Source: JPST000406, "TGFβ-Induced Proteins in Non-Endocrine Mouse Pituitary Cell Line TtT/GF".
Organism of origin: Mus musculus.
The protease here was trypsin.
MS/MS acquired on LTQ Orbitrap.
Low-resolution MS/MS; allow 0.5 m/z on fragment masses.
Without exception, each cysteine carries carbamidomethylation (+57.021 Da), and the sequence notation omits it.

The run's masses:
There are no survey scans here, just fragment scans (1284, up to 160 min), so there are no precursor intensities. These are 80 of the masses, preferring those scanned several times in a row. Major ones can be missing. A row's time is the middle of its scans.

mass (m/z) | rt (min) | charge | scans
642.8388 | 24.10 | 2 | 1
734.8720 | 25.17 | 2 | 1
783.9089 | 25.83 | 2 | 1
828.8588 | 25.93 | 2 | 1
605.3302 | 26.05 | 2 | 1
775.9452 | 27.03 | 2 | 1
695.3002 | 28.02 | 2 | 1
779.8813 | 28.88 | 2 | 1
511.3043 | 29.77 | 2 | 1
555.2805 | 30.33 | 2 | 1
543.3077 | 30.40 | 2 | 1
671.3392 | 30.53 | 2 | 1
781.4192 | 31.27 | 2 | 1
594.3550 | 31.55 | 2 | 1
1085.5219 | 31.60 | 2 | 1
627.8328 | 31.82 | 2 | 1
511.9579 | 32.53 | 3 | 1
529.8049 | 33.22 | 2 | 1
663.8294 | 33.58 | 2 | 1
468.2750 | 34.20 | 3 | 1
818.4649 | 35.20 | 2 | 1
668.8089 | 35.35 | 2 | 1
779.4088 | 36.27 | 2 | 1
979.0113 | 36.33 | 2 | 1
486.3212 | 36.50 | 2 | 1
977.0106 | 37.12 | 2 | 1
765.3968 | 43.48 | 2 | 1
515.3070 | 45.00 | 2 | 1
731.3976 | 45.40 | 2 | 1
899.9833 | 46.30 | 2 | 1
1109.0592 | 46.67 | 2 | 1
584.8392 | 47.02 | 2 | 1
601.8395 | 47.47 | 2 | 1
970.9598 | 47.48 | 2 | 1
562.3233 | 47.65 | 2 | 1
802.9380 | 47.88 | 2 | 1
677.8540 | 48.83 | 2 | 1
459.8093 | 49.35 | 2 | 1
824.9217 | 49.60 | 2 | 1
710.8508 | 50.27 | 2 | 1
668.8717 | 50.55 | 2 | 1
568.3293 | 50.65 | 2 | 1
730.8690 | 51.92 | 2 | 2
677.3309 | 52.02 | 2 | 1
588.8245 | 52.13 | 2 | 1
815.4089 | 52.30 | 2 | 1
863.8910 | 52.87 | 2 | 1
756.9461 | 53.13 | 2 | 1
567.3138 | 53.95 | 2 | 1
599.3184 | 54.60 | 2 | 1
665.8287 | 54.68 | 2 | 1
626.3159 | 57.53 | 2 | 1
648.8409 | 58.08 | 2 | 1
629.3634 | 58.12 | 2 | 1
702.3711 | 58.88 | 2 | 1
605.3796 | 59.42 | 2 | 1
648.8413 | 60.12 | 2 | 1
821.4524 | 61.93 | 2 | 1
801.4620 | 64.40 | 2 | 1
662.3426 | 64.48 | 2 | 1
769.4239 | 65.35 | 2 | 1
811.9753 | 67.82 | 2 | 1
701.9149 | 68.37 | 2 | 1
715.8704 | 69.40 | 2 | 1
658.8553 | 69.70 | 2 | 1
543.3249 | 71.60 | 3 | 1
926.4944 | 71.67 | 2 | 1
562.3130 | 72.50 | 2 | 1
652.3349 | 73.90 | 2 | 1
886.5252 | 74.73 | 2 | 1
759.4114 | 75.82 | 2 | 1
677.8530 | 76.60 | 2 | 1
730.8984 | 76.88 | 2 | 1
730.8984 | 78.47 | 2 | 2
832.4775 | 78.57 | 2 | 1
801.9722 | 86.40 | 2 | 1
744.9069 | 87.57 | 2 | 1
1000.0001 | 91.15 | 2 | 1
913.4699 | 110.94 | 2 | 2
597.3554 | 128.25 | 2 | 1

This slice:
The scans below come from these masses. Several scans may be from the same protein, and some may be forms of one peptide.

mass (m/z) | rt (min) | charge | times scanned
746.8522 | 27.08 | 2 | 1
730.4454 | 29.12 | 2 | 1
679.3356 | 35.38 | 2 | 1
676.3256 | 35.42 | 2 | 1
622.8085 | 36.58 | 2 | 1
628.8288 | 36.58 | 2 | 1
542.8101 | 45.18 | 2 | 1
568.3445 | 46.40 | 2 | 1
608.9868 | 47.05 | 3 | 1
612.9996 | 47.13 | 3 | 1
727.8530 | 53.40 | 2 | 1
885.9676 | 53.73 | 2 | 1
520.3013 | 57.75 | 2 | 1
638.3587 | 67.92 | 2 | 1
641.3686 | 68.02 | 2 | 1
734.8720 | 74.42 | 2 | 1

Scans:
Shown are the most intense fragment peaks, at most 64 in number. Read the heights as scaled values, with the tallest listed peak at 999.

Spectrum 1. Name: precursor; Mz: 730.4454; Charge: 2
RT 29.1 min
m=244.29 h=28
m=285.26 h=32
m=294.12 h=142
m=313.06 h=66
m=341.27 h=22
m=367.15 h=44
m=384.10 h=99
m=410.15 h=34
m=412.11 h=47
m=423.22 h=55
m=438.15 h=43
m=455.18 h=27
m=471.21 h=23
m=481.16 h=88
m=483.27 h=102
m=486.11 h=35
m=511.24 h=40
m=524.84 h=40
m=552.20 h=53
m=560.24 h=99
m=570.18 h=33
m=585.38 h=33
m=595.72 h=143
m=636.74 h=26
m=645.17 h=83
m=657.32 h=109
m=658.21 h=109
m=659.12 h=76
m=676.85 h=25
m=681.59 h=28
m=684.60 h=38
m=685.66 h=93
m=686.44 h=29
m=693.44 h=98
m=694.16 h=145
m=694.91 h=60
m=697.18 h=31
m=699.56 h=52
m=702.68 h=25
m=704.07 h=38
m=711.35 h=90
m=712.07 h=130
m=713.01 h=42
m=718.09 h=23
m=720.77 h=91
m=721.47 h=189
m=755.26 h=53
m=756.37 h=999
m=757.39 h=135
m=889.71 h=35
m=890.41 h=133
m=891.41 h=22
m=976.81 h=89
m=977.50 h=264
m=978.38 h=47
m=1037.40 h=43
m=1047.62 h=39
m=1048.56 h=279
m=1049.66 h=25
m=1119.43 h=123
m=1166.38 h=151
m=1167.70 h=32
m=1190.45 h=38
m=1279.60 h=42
Proposed sequence: VAVAAASK[Label:13C(6)]PHVEIR[Label:13C(6)] - 99%
Fragment matches: {"294.12": "y(2)+", "423.22": "y(3)+", "756.37": "y(6)+", "890.41": "y(7)+", "977.50": "y(8)+", "1048.56": "y(9)+", "524.84": "y(9)++", "1119.43": "y(10)+", "560.24": "y(10)++", "595.72": "y(11)++", "645.17": "y(12)++", "341.27": "b(4)+", "412.11": "b(5)+", "483.27": "b(6)+", "570.18": "b(7)+", "1037.40": "b(11)+", "1166.38": "b(12)+", "1279.60": "b(13)+", "552.20": "b(7)-H2O+", "313.06": "a(4)+", "384.10": "a(5)+", "455.18": "a(6)+", "721.47": "precursor-H2O++", "757.39": "y(6)+ isotope", "891.41": "y(7)+ isotope", "978.38": "y(8)+ isotope", "1049.66": "y(9)+ isotope"}

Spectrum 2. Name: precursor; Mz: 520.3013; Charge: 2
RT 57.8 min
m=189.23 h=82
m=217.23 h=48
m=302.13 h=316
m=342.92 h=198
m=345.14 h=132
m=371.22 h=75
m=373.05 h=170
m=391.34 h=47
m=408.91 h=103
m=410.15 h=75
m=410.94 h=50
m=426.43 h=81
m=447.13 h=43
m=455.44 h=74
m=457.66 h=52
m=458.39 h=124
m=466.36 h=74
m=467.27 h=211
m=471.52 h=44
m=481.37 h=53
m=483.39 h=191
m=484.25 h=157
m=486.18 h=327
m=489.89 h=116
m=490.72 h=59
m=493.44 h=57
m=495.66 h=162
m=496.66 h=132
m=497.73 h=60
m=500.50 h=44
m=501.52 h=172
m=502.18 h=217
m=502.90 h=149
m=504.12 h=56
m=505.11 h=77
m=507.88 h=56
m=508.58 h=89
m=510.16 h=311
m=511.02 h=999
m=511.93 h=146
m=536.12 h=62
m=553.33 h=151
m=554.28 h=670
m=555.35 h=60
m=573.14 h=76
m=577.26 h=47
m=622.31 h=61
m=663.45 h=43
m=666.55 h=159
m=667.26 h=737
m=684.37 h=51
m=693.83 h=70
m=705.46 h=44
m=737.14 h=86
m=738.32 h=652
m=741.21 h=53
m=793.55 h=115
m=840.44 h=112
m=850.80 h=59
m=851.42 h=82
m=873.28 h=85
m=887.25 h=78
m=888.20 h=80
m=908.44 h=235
Proposed sequence: MGLALSSLNK[Label:13C(6)] - 99%
Fragment matches: {"467.27": "y(4)+", "554.28": "y(5)+", "667.26": "y(6)+", "738.32": "y(7)+", "851.42": "y(8)+", "426.43": "y(8)++", "908.44": "y(9)+", "302.13": "b(3)+", "373.05": "b(4)+", "486.18": "b(5)+", "573.14": "b(6)+", "887.25": "b(9)+", "345.14": "a(4)+", "511.02": "precursor-H2O++"}

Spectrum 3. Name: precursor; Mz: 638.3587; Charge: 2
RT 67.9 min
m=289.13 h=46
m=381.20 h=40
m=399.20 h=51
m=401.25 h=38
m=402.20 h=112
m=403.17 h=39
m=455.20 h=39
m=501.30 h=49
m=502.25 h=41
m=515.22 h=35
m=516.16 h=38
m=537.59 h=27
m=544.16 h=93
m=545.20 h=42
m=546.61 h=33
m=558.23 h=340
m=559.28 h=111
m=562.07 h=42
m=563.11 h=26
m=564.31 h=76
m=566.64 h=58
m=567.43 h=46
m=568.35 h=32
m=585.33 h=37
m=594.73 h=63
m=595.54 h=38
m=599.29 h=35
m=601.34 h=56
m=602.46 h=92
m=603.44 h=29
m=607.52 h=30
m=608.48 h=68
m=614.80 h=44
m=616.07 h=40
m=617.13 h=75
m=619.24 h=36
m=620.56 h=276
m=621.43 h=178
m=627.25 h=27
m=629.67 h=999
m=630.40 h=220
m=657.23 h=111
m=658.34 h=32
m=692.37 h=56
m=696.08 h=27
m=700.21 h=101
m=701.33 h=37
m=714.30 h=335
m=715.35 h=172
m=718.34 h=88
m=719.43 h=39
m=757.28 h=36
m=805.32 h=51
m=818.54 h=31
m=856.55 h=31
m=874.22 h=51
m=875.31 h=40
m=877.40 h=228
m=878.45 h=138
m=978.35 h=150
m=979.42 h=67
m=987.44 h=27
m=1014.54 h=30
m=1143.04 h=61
Proposed sequence: SPLTYGVGVLNR - 99%
Fragment matches: {"289.13": "y(2)+", "402.20": "y(3)+", "501.30": "y(4)+", "558.23": "y(5)+", "657.23": "y(6)+", "714.30": "y(7)+", "877.40": "y(8)+", "978.35": "y(9)+", "594.73": "y(11)++", "399.20": "b(4)+", "619.24": "b(6)+", "718.34": "b(7)+", "987.44": "b(10)+", "381.20": "b(4)-H2O+", "544.16": "b(5)-H2O+", "700.21": "b(7)-H2O+", "757.28": "b(8)-H2O+", "629.67": "precursor-H2O++", "403.17": "y(3)+ isotope", "559.28": "y(5)+ isotope", "658.34": "y(6)+ isotope", "701.33": "b(7)-H2O+ isotope", "715.35": "y(7)+ isotope", "719.43": "b(7)+ isotope", "878.45": "y(8)+ isotope", "979.42": "y(9)+ isotope"}

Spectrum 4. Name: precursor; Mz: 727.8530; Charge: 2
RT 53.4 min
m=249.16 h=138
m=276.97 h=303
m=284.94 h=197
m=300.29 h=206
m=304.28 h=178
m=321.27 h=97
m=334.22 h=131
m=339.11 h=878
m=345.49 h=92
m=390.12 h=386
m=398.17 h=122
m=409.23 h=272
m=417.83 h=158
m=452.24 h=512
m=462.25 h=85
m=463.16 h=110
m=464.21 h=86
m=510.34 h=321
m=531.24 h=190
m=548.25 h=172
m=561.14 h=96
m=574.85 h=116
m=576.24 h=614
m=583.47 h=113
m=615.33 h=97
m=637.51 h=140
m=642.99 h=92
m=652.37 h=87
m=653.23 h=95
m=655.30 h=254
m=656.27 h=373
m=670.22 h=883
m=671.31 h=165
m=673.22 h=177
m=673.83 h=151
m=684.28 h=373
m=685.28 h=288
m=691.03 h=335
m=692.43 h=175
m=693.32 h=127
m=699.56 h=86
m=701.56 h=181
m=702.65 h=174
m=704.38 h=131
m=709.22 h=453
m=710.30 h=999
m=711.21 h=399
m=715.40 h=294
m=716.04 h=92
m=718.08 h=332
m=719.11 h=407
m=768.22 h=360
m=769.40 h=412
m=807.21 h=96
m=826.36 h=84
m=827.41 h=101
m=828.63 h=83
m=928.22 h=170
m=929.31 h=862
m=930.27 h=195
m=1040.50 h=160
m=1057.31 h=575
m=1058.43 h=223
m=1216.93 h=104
Proposed sequence: GNLLQCVCTGNGR[Label:13C(6)] - 99%
Fragment matches: {"409.23": "y(4)+", "510.34": "y(5)+", "670.22": "y(6)+", "769.40": "y(7)+", "929.31": "y(8)+", "1057.31": "y(9)+", "699.56": "y(12)++", "284.94": "b(3)+", "398.17": "b(4)+", "334.22": "y(3)-H2O+", "653.23": "y(6)-NH3+", "1040.50": "y(9)-NH3+", "719.11": "precursor-H2O++", "671.31": "y(6)+ isotope", "930.27": "y(8)+ isotope", "1058.43": "y(9)+ isotope"}

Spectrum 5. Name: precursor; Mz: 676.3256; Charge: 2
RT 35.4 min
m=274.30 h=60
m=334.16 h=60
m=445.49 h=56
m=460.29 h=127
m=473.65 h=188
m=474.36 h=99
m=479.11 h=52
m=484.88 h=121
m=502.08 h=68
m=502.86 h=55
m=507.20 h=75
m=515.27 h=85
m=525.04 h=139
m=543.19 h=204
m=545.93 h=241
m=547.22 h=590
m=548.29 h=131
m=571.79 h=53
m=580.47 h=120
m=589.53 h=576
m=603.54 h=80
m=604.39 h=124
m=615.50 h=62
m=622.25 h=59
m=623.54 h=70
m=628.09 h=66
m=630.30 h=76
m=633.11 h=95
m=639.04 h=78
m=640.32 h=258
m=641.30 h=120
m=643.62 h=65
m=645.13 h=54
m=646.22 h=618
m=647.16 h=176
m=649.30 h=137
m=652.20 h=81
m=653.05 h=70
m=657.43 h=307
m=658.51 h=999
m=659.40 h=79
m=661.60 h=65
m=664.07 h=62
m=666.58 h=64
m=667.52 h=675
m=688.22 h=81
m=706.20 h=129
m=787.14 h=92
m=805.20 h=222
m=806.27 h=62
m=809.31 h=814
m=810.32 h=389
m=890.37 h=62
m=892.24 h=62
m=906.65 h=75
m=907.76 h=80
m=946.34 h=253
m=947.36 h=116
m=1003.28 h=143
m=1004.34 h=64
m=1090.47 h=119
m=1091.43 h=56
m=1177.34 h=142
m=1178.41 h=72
Proposed sequence: SSSSGHYVSWVR - 99%
Fragment matches: {"460.29": "y(3)+", "547.22": "y(4)+", "646.22": "y(5)+", "809.31": "y(6)+", "946.34": "y(7)+", "473.65": "y(7)++", "1003.28": "y(8)+", "502.08": "y(8)++", "1090.47": "y(9)+", "545.93": "y(9)++", "543.19": "b(6)+", "706.20": "b(7)+", "805.20": "b(8)+", "892.24": "b(9)+", "628.09": "y(5)-H2O+", "525.04": "b(6)-H2O+", "688.22": "b(7)-H2O+", "787.14": "b(8)-H2O+", "589.53": "y(10)++ or b(11)++", "1177.34": "b(11)+ or y(10)+", "667.52": "precursor-H2O++", "548.29": "y(4)+ isotope", "647.16": "y(5)+ isotope", "806.27": "b(8)+ isotope", "810.32": "y(6)+ isotope", "947.36": "y(7)+ isotope", "1004.34": "y(8)+ isotope", "1091.43": "y(9)+ isotope"}

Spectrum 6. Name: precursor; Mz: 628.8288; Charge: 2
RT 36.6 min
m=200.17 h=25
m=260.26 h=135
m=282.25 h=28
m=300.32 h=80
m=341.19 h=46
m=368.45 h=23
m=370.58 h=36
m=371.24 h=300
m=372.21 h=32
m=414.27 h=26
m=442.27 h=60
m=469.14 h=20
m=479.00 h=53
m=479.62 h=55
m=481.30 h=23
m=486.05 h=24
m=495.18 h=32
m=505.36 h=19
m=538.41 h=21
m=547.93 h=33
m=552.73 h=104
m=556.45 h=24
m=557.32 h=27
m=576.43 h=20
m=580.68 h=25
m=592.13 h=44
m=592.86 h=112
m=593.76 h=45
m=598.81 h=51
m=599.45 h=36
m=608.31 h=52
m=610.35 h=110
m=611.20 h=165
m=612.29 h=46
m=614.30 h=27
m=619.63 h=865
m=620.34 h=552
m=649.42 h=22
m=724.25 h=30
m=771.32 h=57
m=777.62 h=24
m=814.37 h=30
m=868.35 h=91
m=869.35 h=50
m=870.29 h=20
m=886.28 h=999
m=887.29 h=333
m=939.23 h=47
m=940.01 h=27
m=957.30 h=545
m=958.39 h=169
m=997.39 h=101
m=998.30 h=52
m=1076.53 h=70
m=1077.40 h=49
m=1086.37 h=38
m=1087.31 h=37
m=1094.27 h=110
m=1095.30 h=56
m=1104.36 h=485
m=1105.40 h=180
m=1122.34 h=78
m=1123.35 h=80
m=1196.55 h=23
Proposed sequence: R[Label:13C(6)]PGYGAYDAFK[Label:13C(6)] - 99%
Fragment matches: {"371.24": "y(3)+", "486.05": "y(4)+", "997.39": "y(9)+", "1094.27": "y(10)+", "260.26": "b(2)+", "608.31": "b(6)+", "771.32": "b(7)+", "886.28": "b(8)+", "957.30": "b(9)+", "1104.36": "b(10)+", "552.73": "b(10)++", "469.14": "y(4)-NH3+", "868.35": "b(8)-H2O+", "939.23": "b(9)-H2O+", "1086.37": "b(10)-H2O+", "619.63": "precursor-H2O++", "372.21": "y(3)+ isotope", "887.29": "b(8)+ isotope", "958.39": "b(9)+ isotope", "998.30": "y(9)+ isotope", "1095.30": "y(10)+ isotope", "1105.40": "b(10)+ isotope"}

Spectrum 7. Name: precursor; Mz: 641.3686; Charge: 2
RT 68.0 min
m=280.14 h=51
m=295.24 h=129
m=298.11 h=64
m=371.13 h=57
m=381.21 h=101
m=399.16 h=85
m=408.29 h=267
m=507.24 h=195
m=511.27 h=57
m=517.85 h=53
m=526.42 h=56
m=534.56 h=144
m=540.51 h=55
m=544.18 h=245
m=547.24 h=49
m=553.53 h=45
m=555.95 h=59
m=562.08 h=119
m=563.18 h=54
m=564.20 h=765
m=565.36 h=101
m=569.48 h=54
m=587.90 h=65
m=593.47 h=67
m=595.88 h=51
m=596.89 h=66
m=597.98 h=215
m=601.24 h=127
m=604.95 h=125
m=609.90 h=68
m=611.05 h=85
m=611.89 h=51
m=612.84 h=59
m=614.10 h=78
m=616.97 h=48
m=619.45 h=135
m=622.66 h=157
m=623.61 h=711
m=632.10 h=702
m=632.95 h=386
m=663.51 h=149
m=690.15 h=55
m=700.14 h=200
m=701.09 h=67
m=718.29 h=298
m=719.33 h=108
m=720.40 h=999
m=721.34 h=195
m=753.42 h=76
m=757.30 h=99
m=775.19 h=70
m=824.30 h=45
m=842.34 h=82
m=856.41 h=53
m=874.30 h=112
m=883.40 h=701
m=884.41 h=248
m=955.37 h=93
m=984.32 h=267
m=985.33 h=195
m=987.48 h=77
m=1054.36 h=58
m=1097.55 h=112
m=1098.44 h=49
Against scan 3, this peptide measures about 6.02 Da heavier. Recurring here: scan 3's b(4)+, b(6)+, b(7)+ and b(10)+. Moved by the same mass: that scan's y(2)+ to 295.24, y(3)+ to 408.29, y(4)+ to 507.24, y(5)+ to 564.20, y(6)+ to 663.51.
Proposed sequence: SPLTYGVGVLNR[Label:13C(6)] - 99%
Fragment matches: {"295.24": "y(2)+", "408.29": "y(3)+", "507.24": "y(4)+", "564.20": "y(5)+", "663.51": "y(6)+", "720.40": "y(7)+", "883.40": "y(8)+", "984.32": "y(9)+", "1097.55": "y(10)+", "597.98": "y(11)++", "298.11": "b(3)+", "399.16": "b(4)+", "562.08": "b(5)+", "619.45": "b(6)+", "718.29": "b(7)+", "775.19": "b(8)+", "874.30": "b(9)+", "987.48": "b(10)+", "547.24": "y(5)-NH3+", "280.14": "b(3)-H2O+", "381.21": "b(4)-H2O+", "544.18": "b(5)-H2O+", "601.24": "b(6)-H2O+", "757.30": "b(8)-H2O+", "856.41": "b(9)-H2O+", "371.13": "a(4)+", "632.10": "precursor-H2O++", "563.18": "b(5)+ isotope", "565.36": "y(5)+ isotope", "719.33": "b(7)+ isotope", "721.34": "y(7)+ isotope", "884.41": "y(8)+ isotope", "985.33": "y(9)+ isotope", "1098.44": "y(10)+ isotope"}

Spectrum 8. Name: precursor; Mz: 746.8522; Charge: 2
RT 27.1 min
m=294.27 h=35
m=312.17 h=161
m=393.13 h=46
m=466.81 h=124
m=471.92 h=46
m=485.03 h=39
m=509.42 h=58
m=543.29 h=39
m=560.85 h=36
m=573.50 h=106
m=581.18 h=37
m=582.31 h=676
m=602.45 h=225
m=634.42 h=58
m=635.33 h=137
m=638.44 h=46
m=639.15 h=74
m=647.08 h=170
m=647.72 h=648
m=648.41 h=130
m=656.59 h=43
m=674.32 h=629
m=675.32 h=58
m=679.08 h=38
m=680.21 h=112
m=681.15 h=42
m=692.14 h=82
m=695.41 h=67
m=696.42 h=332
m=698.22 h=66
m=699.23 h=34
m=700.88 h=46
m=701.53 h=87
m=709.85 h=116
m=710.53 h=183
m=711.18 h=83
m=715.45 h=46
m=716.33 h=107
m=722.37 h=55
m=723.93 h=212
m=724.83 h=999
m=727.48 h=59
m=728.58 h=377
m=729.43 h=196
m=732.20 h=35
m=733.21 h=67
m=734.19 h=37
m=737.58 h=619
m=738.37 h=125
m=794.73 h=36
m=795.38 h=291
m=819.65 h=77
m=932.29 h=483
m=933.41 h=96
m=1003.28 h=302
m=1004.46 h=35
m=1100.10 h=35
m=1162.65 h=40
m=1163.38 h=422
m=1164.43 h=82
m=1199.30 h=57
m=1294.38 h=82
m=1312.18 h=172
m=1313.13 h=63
Proposed sequence: TPMCAHCNQVIR[Label:13C(6)] - 99%
Fragment matches: {"294.27": "y(2)+", "393.13": "y(3)+", "635.33": "y(5)+", "795.38": "y(6)+", "932.29": "y(7)+", "466.81": "y(7)++", "1003.28": "y(8)+", "1163.38": "y(9)+", "582.31": "y(9)++", "647.72": "y(10)++", "696.42": "y(11)++", "698.22": "b(6)+", "1100.10": "b(9)+", "1199.30": "b(10)+", "1312.18": "b(11)+", "312.17": "b(3)-H2O+", "471.92": "b(4)-H2O+", "680.21": "b(6)-H2O+", "1294.38": "y(10)+ or b(11)-H2O+", "737.58": "precursor-H2O++", "681.15": "b(6)-H2O+ isotope", "699.23": "b(6)+ isotope", "933.41": "y(7)+ isotope", "1004.46": "y(8)+ isotope", "1164.43": "y(9)+ isotope", "1313.13": "b(11)+ isotope"}

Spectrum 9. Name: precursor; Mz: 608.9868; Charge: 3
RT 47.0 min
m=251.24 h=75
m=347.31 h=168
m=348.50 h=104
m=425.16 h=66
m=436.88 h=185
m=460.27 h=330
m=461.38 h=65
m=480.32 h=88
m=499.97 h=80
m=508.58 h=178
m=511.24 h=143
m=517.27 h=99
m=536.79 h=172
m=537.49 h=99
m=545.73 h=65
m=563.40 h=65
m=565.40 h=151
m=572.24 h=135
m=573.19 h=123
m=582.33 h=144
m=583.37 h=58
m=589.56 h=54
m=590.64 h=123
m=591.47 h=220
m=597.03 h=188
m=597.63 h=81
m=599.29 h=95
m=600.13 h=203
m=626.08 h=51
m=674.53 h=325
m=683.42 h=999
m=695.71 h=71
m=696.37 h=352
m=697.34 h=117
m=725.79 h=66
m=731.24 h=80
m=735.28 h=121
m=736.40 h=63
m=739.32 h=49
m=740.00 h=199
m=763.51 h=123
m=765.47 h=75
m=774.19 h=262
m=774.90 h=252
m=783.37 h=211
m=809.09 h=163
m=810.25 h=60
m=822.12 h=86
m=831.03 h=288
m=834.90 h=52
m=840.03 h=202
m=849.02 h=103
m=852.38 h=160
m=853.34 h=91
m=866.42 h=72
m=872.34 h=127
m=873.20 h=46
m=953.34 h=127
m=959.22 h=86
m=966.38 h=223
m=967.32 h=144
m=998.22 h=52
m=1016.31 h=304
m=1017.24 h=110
Proposed sequence: RAPSVANIGSHCDLSLK - 99%
Fragment matches: {"347.31": "y(3)+", "460.27": "y(4)+", "735.28": "y(6)+", "872.34": "y(7)+", "436.88": "y(7)++", "480.32": "y(8)++", "1016.31": "y(9)+", "508.58": "y(9)++", "565.40": "y(10)++", "834.90": "y(16)++", "511.24": "b(5)+", "582.33": "b(6)+", "696.37": "b(7)+", "866.42": "b(9)+", "545.73": "b(11)++", "683.42": "b(13)++", "740.00": "b(14)++", "783.37": "b(15)++", "840.03": "b(16)++", "536.79": "b(11)-H2O++", "674.53": "b(13)-H2O++", "831.03": "b(16)-H2O++", "461.38": "y(4)+ isotope", "583.37": "b(6)+ isotope", "697.34": "b(7)+ isotope", "736.40": "y(6)+ isotope", "873.20": "y(7)+ isotope", "1017.24": "y(9)+ isotope"}

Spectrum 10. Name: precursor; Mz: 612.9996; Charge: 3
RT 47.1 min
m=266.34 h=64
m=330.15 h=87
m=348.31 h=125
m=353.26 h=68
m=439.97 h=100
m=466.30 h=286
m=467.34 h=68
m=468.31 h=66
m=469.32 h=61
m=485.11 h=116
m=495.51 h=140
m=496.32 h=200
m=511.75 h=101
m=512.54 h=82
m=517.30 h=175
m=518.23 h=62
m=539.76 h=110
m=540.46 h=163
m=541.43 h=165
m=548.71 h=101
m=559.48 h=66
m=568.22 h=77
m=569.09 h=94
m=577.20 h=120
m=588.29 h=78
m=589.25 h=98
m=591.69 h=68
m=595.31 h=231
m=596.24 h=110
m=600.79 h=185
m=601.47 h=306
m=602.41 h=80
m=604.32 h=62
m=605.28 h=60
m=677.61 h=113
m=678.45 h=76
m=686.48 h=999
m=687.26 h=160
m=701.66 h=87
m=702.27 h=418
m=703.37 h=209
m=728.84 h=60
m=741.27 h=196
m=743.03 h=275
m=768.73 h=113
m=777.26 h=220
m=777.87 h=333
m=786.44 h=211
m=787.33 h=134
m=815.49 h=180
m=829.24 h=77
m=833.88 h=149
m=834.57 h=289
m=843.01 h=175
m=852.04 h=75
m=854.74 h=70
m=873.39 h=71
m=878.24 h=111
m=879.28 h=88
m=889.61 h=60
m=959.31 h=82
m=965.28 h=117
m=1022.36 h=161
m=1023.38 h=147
Proposed sequence: R[Label:13C(6)]APSVANIGSHCDLSLK[Label:13C(6)] - 99%
Fragment matches: {"266.34": "y(2)+", "353.26": "y(3)+", "466.30": "y(4)+", "741.27": "y(6)+", "878.24": "y(7)+", "965.28": "y(8)+", "1022.36": "y(9)+", "511.75": "y(9)++", "568.22": "y(10)++", "517.30": "b(5)+", "588.29": "b(6)+", "702.27": "b(7)+", "815.49": "b(8)+", "959.31": "b(10)+", "548.71": "b(11)++", "686.48": "b(13)++", "743.03": "b(14)++", "786.44": "b(15)++", "843.01": "b(16)++", "539.76": "b(11)-H2O++", "833.88": "b(16)-H2O++", "777.87": "b(15)-NH3++ or b(15)-H2O++", "467.34": "y(4)+ isotope", "518.23": "b(5)+ isotope", "703.37": "b(7)+ isotope"}

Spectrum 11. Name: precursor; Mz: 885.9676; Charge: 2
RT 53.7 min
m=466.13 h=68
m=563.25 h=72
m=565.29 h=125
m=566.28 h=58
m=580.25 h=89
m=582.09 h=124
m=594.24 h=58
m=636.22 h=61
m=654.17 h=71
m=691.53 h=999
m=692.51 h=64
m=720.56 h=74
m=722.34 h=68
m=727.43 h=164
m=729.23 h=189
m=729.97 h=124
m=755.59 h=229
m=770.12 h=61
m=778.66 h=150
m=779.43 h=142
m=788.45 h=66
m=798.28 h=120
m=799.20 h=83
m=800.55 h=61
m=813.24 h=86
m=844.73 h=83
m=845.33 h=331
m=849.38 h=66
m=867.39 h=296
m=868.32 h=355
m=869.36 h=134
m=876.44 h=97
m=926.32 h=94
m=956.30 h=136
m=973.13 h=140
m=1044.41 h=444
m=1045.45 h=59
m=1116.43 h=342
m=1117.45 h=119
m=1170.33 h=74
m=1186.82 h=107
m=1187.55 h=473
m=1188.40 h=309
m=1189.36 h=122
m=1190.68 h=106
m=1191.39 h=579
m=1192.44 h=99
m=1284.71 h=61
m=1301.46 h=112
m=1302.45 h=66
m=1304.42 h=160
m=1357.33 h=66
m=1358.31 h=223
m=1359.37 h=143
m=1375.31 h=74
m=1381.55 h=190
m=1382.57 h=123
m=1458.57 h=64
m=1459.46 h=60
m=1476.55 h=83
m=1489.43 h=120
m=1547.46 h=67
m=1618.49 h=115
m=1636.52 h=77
Proposed sequence: K[Label:13C(6)]FNALFAQGNYSEAAK[Label:13C(6)] - 99%
Fragment matches: {"788.45": "y(7)+", "845.33": "y(8)+", "973.13": "y(9)+", "1044.41": "y(10)+", "1191.39": "y(11)+", "1304.42": "y(12)+", "1489.43": "y(14)+", "1636.52": "y(15)+", "580.25": "b(5)+", "727.43": "b(6)+", "798.28": "b(7)+", "926.32": "b(8)+", "1476.55": "b(13)+", "1547.46": "b(14)+", "1618.49": "b(15)+", "956.30": "y(9)-NH3+", "563.25": "b(5)-NH3+", "1458.57": "b(13)-H2O+", "1045.45": "y(10)+ isotope", "1192.44": "y(11)+ isotope"}

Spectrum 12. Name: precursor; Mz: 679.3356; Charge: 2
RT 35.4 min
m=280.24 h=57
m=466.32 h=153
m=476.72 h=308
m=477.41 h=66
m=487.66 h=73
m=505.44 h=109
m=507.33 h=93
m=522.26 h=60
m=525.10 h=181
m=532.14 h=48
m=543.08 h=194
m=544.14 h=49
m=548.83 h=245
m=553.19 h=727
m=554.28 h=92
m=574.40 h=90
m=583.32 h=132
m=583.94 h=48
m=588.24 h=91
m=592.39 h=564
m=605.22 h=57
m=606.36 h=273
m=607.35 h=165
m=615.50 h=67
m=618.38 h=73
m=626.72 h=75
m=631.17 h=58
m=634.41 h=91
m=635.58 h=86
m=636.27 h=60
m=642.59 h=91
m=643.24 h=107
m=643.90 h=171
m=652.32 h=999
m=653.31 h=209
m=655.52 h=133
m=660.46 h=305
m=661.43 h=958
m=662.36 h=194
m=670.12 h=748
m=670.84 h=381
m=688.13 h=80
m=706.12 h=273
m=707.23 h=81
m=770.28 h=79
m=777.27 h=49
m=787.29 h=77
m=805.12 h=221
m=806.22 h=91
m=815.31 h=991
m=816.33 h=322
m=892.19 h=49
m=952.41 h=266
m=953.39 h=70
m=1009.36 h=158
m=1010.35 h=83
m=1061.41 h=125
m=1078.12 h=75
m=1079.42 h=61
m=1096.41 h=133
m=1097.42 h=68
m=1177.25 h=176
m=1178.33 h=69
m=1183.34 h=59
Compared with scan 5, this peptide measures about 6.02 Da heavier. Recurring here: scan 5's b(6)+, b(7)+, b(8)+ and b(9)+. Moved by the same mass, divided by the ion's charge: that scan's y(4)+ to 553.19, y(5)+ to 652.32, y(6)+ to 815.31, y(7)+ to 952.41, y(7)++ to 476.72.
Proposed sequence: SSSSGHYVSWVR[Label:13C(6)] - 99%
Fragment matches: {"280.24": "y(2)+", "553.19": "y(4)+", "652.32": "y(5)+", "815.31": "y(6)+", "952.41": "y(7)+", "476.72": "y(7)++", "1009.36": "y(8)+", "505.44": "y(8)++", "1096.41": "y(9)+", "548.83": "y(9)++", "1183.34": "y(10)+", "592.39": "y(10)++", "543.08": "b(6)+", "706.12": "b(7)+", "805.12": "b(8)+", "892.19": "b(9)+", "1079.42": "y(9)-NH3+", "583.32": "y(10)-H2O++", "626.72": "y(11)-H2O++", "525.10": "b(6)-H2O+", "688.13": "b(7)-H2O+", "787.29": "b(8)-H2O+", "777.27": "a(8)+", "670.12": "precursor-H2O++", "544.14": "b(6)+ isotope", "554.28": "y(4)+ isotope", "653.31": "y(5)+ isotope", "707.23": "b(7)+ isotope", "806.22": "b(8)+ isotope", "816.33": "y(6)+ isotope", "953.39": "y(7)+ isotope", "1010.35": "y(8)+ isotope", "1097.42": "y(9)+ isotope"}

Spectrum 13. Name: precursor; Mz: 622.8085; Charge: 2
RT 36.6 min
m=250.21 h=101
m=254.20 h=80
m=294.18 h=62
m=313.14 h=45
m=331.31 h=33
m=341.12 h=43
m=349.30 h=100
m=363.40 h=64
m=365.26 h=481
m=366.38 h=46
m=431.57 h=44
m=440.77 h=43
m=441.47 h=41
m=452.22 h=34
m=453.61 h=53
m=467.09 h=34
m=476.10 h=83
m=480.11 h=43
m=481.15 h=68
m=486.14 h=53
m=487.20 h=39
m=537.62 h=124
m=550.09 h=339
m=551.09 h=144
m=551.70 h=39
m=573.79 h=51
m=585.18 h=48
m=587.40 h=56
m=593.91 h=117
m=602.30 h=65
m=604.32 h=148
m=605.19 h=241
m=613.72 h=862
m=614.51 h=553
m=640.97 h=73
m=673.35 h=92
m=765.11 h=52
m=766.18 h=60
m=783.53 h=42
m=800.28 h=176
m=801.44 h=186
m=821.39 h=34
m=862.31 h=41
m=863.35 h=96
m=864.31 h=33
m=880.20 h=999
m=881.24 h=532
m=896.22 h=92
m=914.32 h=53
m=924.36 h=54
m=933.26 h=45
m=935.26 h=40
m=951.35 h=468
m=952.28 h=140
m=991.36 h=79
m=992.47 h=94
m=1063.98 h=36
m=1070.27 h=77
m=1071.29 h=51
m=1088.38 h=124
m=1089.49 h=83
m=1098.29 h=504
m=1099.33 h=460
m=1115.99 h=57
Proposed sequence: RPGYGAYDAFK - 99%
Fragment matches: {"365.26": "y(3)+", "480.11": "y(4)+", "991.36": "y(9)+", "1088.38": "y(10)+", "254.20": "b(2)+", "602.30": "b(6)+", "765.11": "b(7)+", "880.20": "b(8)+", "951.35": "b(9)+", "476.10": "b(9)++", "1098.29": "b(10)+", "585.18": "b(6)-NH3+", "862.31": "b(8)-H2O+", "863.35": "b(8)-NH3+", "933.26": "b(9)-H2O+", "613.72": "precursor-H2O++", "366.38": "y(3)+ isotope", "864.31": "b(8)-NH3+ isotope", "881.24": "b(8)+ isotope", "952.28": "b(9)+ isotope", "1089.49": "y(10)+ isotope"}

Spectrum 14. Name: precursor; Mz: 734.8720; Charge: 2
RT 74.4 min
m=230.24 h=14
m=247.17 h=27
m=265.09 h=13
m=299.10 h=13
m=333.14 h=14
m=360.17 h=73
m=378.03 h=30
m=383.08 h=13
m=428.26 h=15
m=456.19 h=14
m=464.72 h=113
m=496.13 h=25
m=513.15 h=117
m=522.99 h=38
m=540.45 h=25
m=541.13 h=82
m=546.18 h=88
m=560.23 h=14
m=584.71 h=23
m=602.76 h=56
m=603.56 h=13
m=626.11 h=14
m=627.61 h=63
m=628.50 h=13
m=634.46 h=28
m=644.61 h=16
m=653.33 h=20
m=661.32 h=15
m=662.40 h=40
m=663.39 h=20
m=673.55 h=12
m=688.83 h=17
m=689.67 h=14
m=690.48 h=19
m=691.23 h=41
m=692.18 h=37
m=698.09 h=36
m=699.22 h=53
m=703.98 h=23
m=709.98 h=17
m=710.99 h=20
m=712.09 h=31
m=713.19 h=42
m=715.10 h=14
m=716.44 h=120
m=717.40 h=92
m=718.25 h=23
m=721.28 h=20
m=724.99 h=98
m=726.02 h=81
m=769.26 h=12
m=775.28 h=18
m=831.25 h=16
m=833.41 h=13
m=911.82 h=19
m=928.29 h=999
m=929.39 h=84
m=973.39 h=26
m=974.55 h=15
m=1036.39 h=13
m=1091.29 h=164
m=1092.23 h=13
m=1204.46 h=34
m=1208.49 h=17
Proposed sequence: YTLYPNNFQFR[Label:13C(6)] - 99%
Fragment matches: {"928.29": "y(7)+", "464.72": "y(7)++", "1091.29": "y(8)+", "546.18": "y(8)++", "1204.46": "y(9)+", "602.76": "y(9)++", "653.33": "y(10)++", "378.03": "b(3)+", "541.13": "b(4)+", "699.22": "y(5)-H2O+", "360.17": "b(3)-H2O+", "522.99": "b(4)-H2O+", "513.15": "a(4)+", "929.39": "y(7)+ isotope", "1092.23": "y(8)+ isotope"}

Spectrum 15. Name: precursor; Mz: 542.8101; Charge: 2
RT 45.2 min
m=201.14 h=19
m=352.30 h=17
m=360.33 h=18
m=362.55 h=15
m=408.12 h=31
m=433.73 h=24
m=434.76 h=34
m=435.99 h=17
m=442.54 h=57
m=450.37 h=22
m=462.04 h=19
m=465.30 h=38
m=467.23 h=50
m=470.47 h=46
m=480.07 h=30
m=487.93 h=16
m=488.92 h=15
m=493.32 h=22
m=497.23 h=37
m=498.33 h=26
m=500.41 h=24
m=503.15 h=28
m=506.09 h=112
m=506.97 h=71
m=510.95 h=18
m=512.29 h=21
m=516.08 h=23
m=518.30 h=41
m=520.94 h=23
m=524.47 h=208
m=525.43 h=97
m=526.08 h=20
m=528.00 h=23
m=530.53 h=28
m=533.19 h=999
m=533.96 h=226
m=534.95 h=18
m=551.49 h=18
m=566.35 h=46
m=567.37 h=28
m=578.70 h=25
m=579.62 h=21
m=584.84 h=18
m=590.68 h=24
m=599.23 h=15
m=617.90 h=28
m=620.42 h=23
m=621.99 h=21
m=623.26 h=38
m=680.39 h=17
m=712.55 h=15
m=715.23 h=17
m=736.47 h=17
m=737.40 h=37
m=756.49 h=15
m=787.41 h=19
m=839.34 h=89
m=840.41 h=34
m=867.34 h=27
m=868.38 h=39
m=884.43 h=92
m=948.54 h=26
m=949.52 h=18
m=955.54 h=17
Proposed sequence: VTFNSALAQK[Label:13C(6)] - 99%
Fragment matches: {"465.30": "y(4)+", "623.26": "y(6)+", "737.40": "y(7)+", "884.43": "y(8)+", "493.32": "y(9)++", "620.42": "b(6)+", "867.34": "y(8)-NH3+"}

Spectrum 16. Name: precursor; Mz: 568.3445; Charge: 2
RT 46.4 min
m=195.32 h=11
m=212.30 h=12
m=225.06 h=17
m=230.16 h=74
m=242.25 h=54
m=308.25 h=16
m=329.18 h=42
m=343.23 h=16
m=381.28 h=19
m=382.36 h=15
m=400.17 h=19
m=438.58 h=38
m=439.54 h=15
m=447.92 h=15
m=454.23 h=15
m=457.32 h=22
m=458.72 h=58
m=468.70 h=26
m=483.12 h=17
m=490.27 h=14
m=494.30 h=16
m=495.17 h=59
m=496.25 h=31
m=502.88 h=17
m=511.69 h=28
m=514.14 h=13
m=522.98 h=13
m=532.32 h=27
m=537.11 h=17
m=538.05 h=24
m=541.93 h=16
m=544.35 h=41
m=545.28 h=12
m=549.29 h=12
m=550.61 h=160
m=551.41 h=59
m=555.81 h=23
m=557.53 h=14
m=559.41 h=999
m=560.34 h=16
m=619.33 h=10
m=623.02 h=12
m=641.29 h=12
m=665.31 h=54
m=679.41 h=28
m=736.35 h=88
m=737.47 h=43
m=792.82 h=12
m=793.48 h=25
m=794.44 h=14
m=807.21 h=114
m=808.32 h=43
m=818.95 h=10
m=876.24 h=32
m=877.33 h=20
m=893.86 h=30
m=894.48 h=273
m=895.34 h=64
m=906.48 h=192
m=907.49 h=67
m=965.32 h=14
Proposed sequence: LQTQGLGTALK[Label:13C(6)] - 99%
Fragment matches: {"495.17": "y(5)+", "665.31": "y(7)+", "793.48": "y(8)+", "894.48": "y(9)+", "511.69": "y(10)++", "242.25": "b(2)+", "559.41": "precursor-H2O++", "794.44": "y(8)+ isotope", "895.34": "y(9)+ isotope"}

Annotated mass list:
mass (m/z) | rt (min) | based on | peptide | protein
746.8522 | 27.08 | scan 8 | TPMCAHCNQVIR[Label:13C(6)] | Pdlim5
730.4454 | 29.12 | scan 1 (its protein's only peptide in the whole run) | VAVAAASK[Label:13C(6)]PHVEIR[Label:13C(6)] | Crabp1 (rests on one peptide)
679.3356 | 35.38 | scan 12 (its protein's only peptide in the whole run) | SSSSGHYVSWVR[Label:13C(6)] | Usp14 (rests on one peptide)
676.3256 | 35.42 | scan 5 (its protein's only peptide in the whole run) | SSSSGHYVSWVR | Usp14 (rests on one peptide)
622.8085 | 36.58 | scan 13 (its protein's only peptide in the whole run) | RPGYGAYDAFK | Eif2s1 (rests on one peptide)
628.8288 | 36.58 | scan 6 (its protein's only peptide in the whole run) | R[Label:13C(6)]PGYGAYDAFK[Label:13C(6)] | Eif2s1 (rests on one peptide)
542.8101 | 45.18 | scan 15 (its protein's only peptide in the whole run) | VTFNSALAQK[Label:13C(6)] | Itm2b (rests on one peptide)
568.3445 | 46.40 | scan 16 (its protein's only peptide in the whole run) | LQTQGLGTALK[Label:13C(6)] | Ero1a (or a close relative) (rests on one peptide)
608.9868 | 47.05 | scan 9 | RAPSVANIGSHCDLSLK | Flna
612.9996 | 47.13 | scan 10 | R[Label:13C(6)]APSVANIGSHCDLSLK[Label:13C(6)] | Flna
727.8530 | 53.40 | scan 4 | GNLLQCVCTGNGR[Label:13C(6)] | Fn1
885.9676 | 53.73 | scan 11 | K[Label:13C(6)]FNALFAQGNYSEAAK[Label:13C(6)] | Cltc
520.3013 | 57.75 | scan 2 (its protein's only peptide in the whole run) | MGLALSSLNK[Label:13C(6)] | Sgta (rests on one peptide)
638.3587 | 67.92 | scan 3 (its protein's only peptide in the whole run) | SPLTYGVGVLNR | Hspa12a (or a close relative) (rests on one peptide)
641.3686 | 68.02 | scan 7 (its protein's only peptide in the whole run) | SPLTYGVGVLNR[Label:13C(6)] | Hspa12a (or a close relative) (rests on one peptide)
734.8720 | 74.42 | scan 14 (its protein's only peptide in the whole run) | YTLYPNNFQFR[Label:13C(6)] | Hexa (rests on one peptide)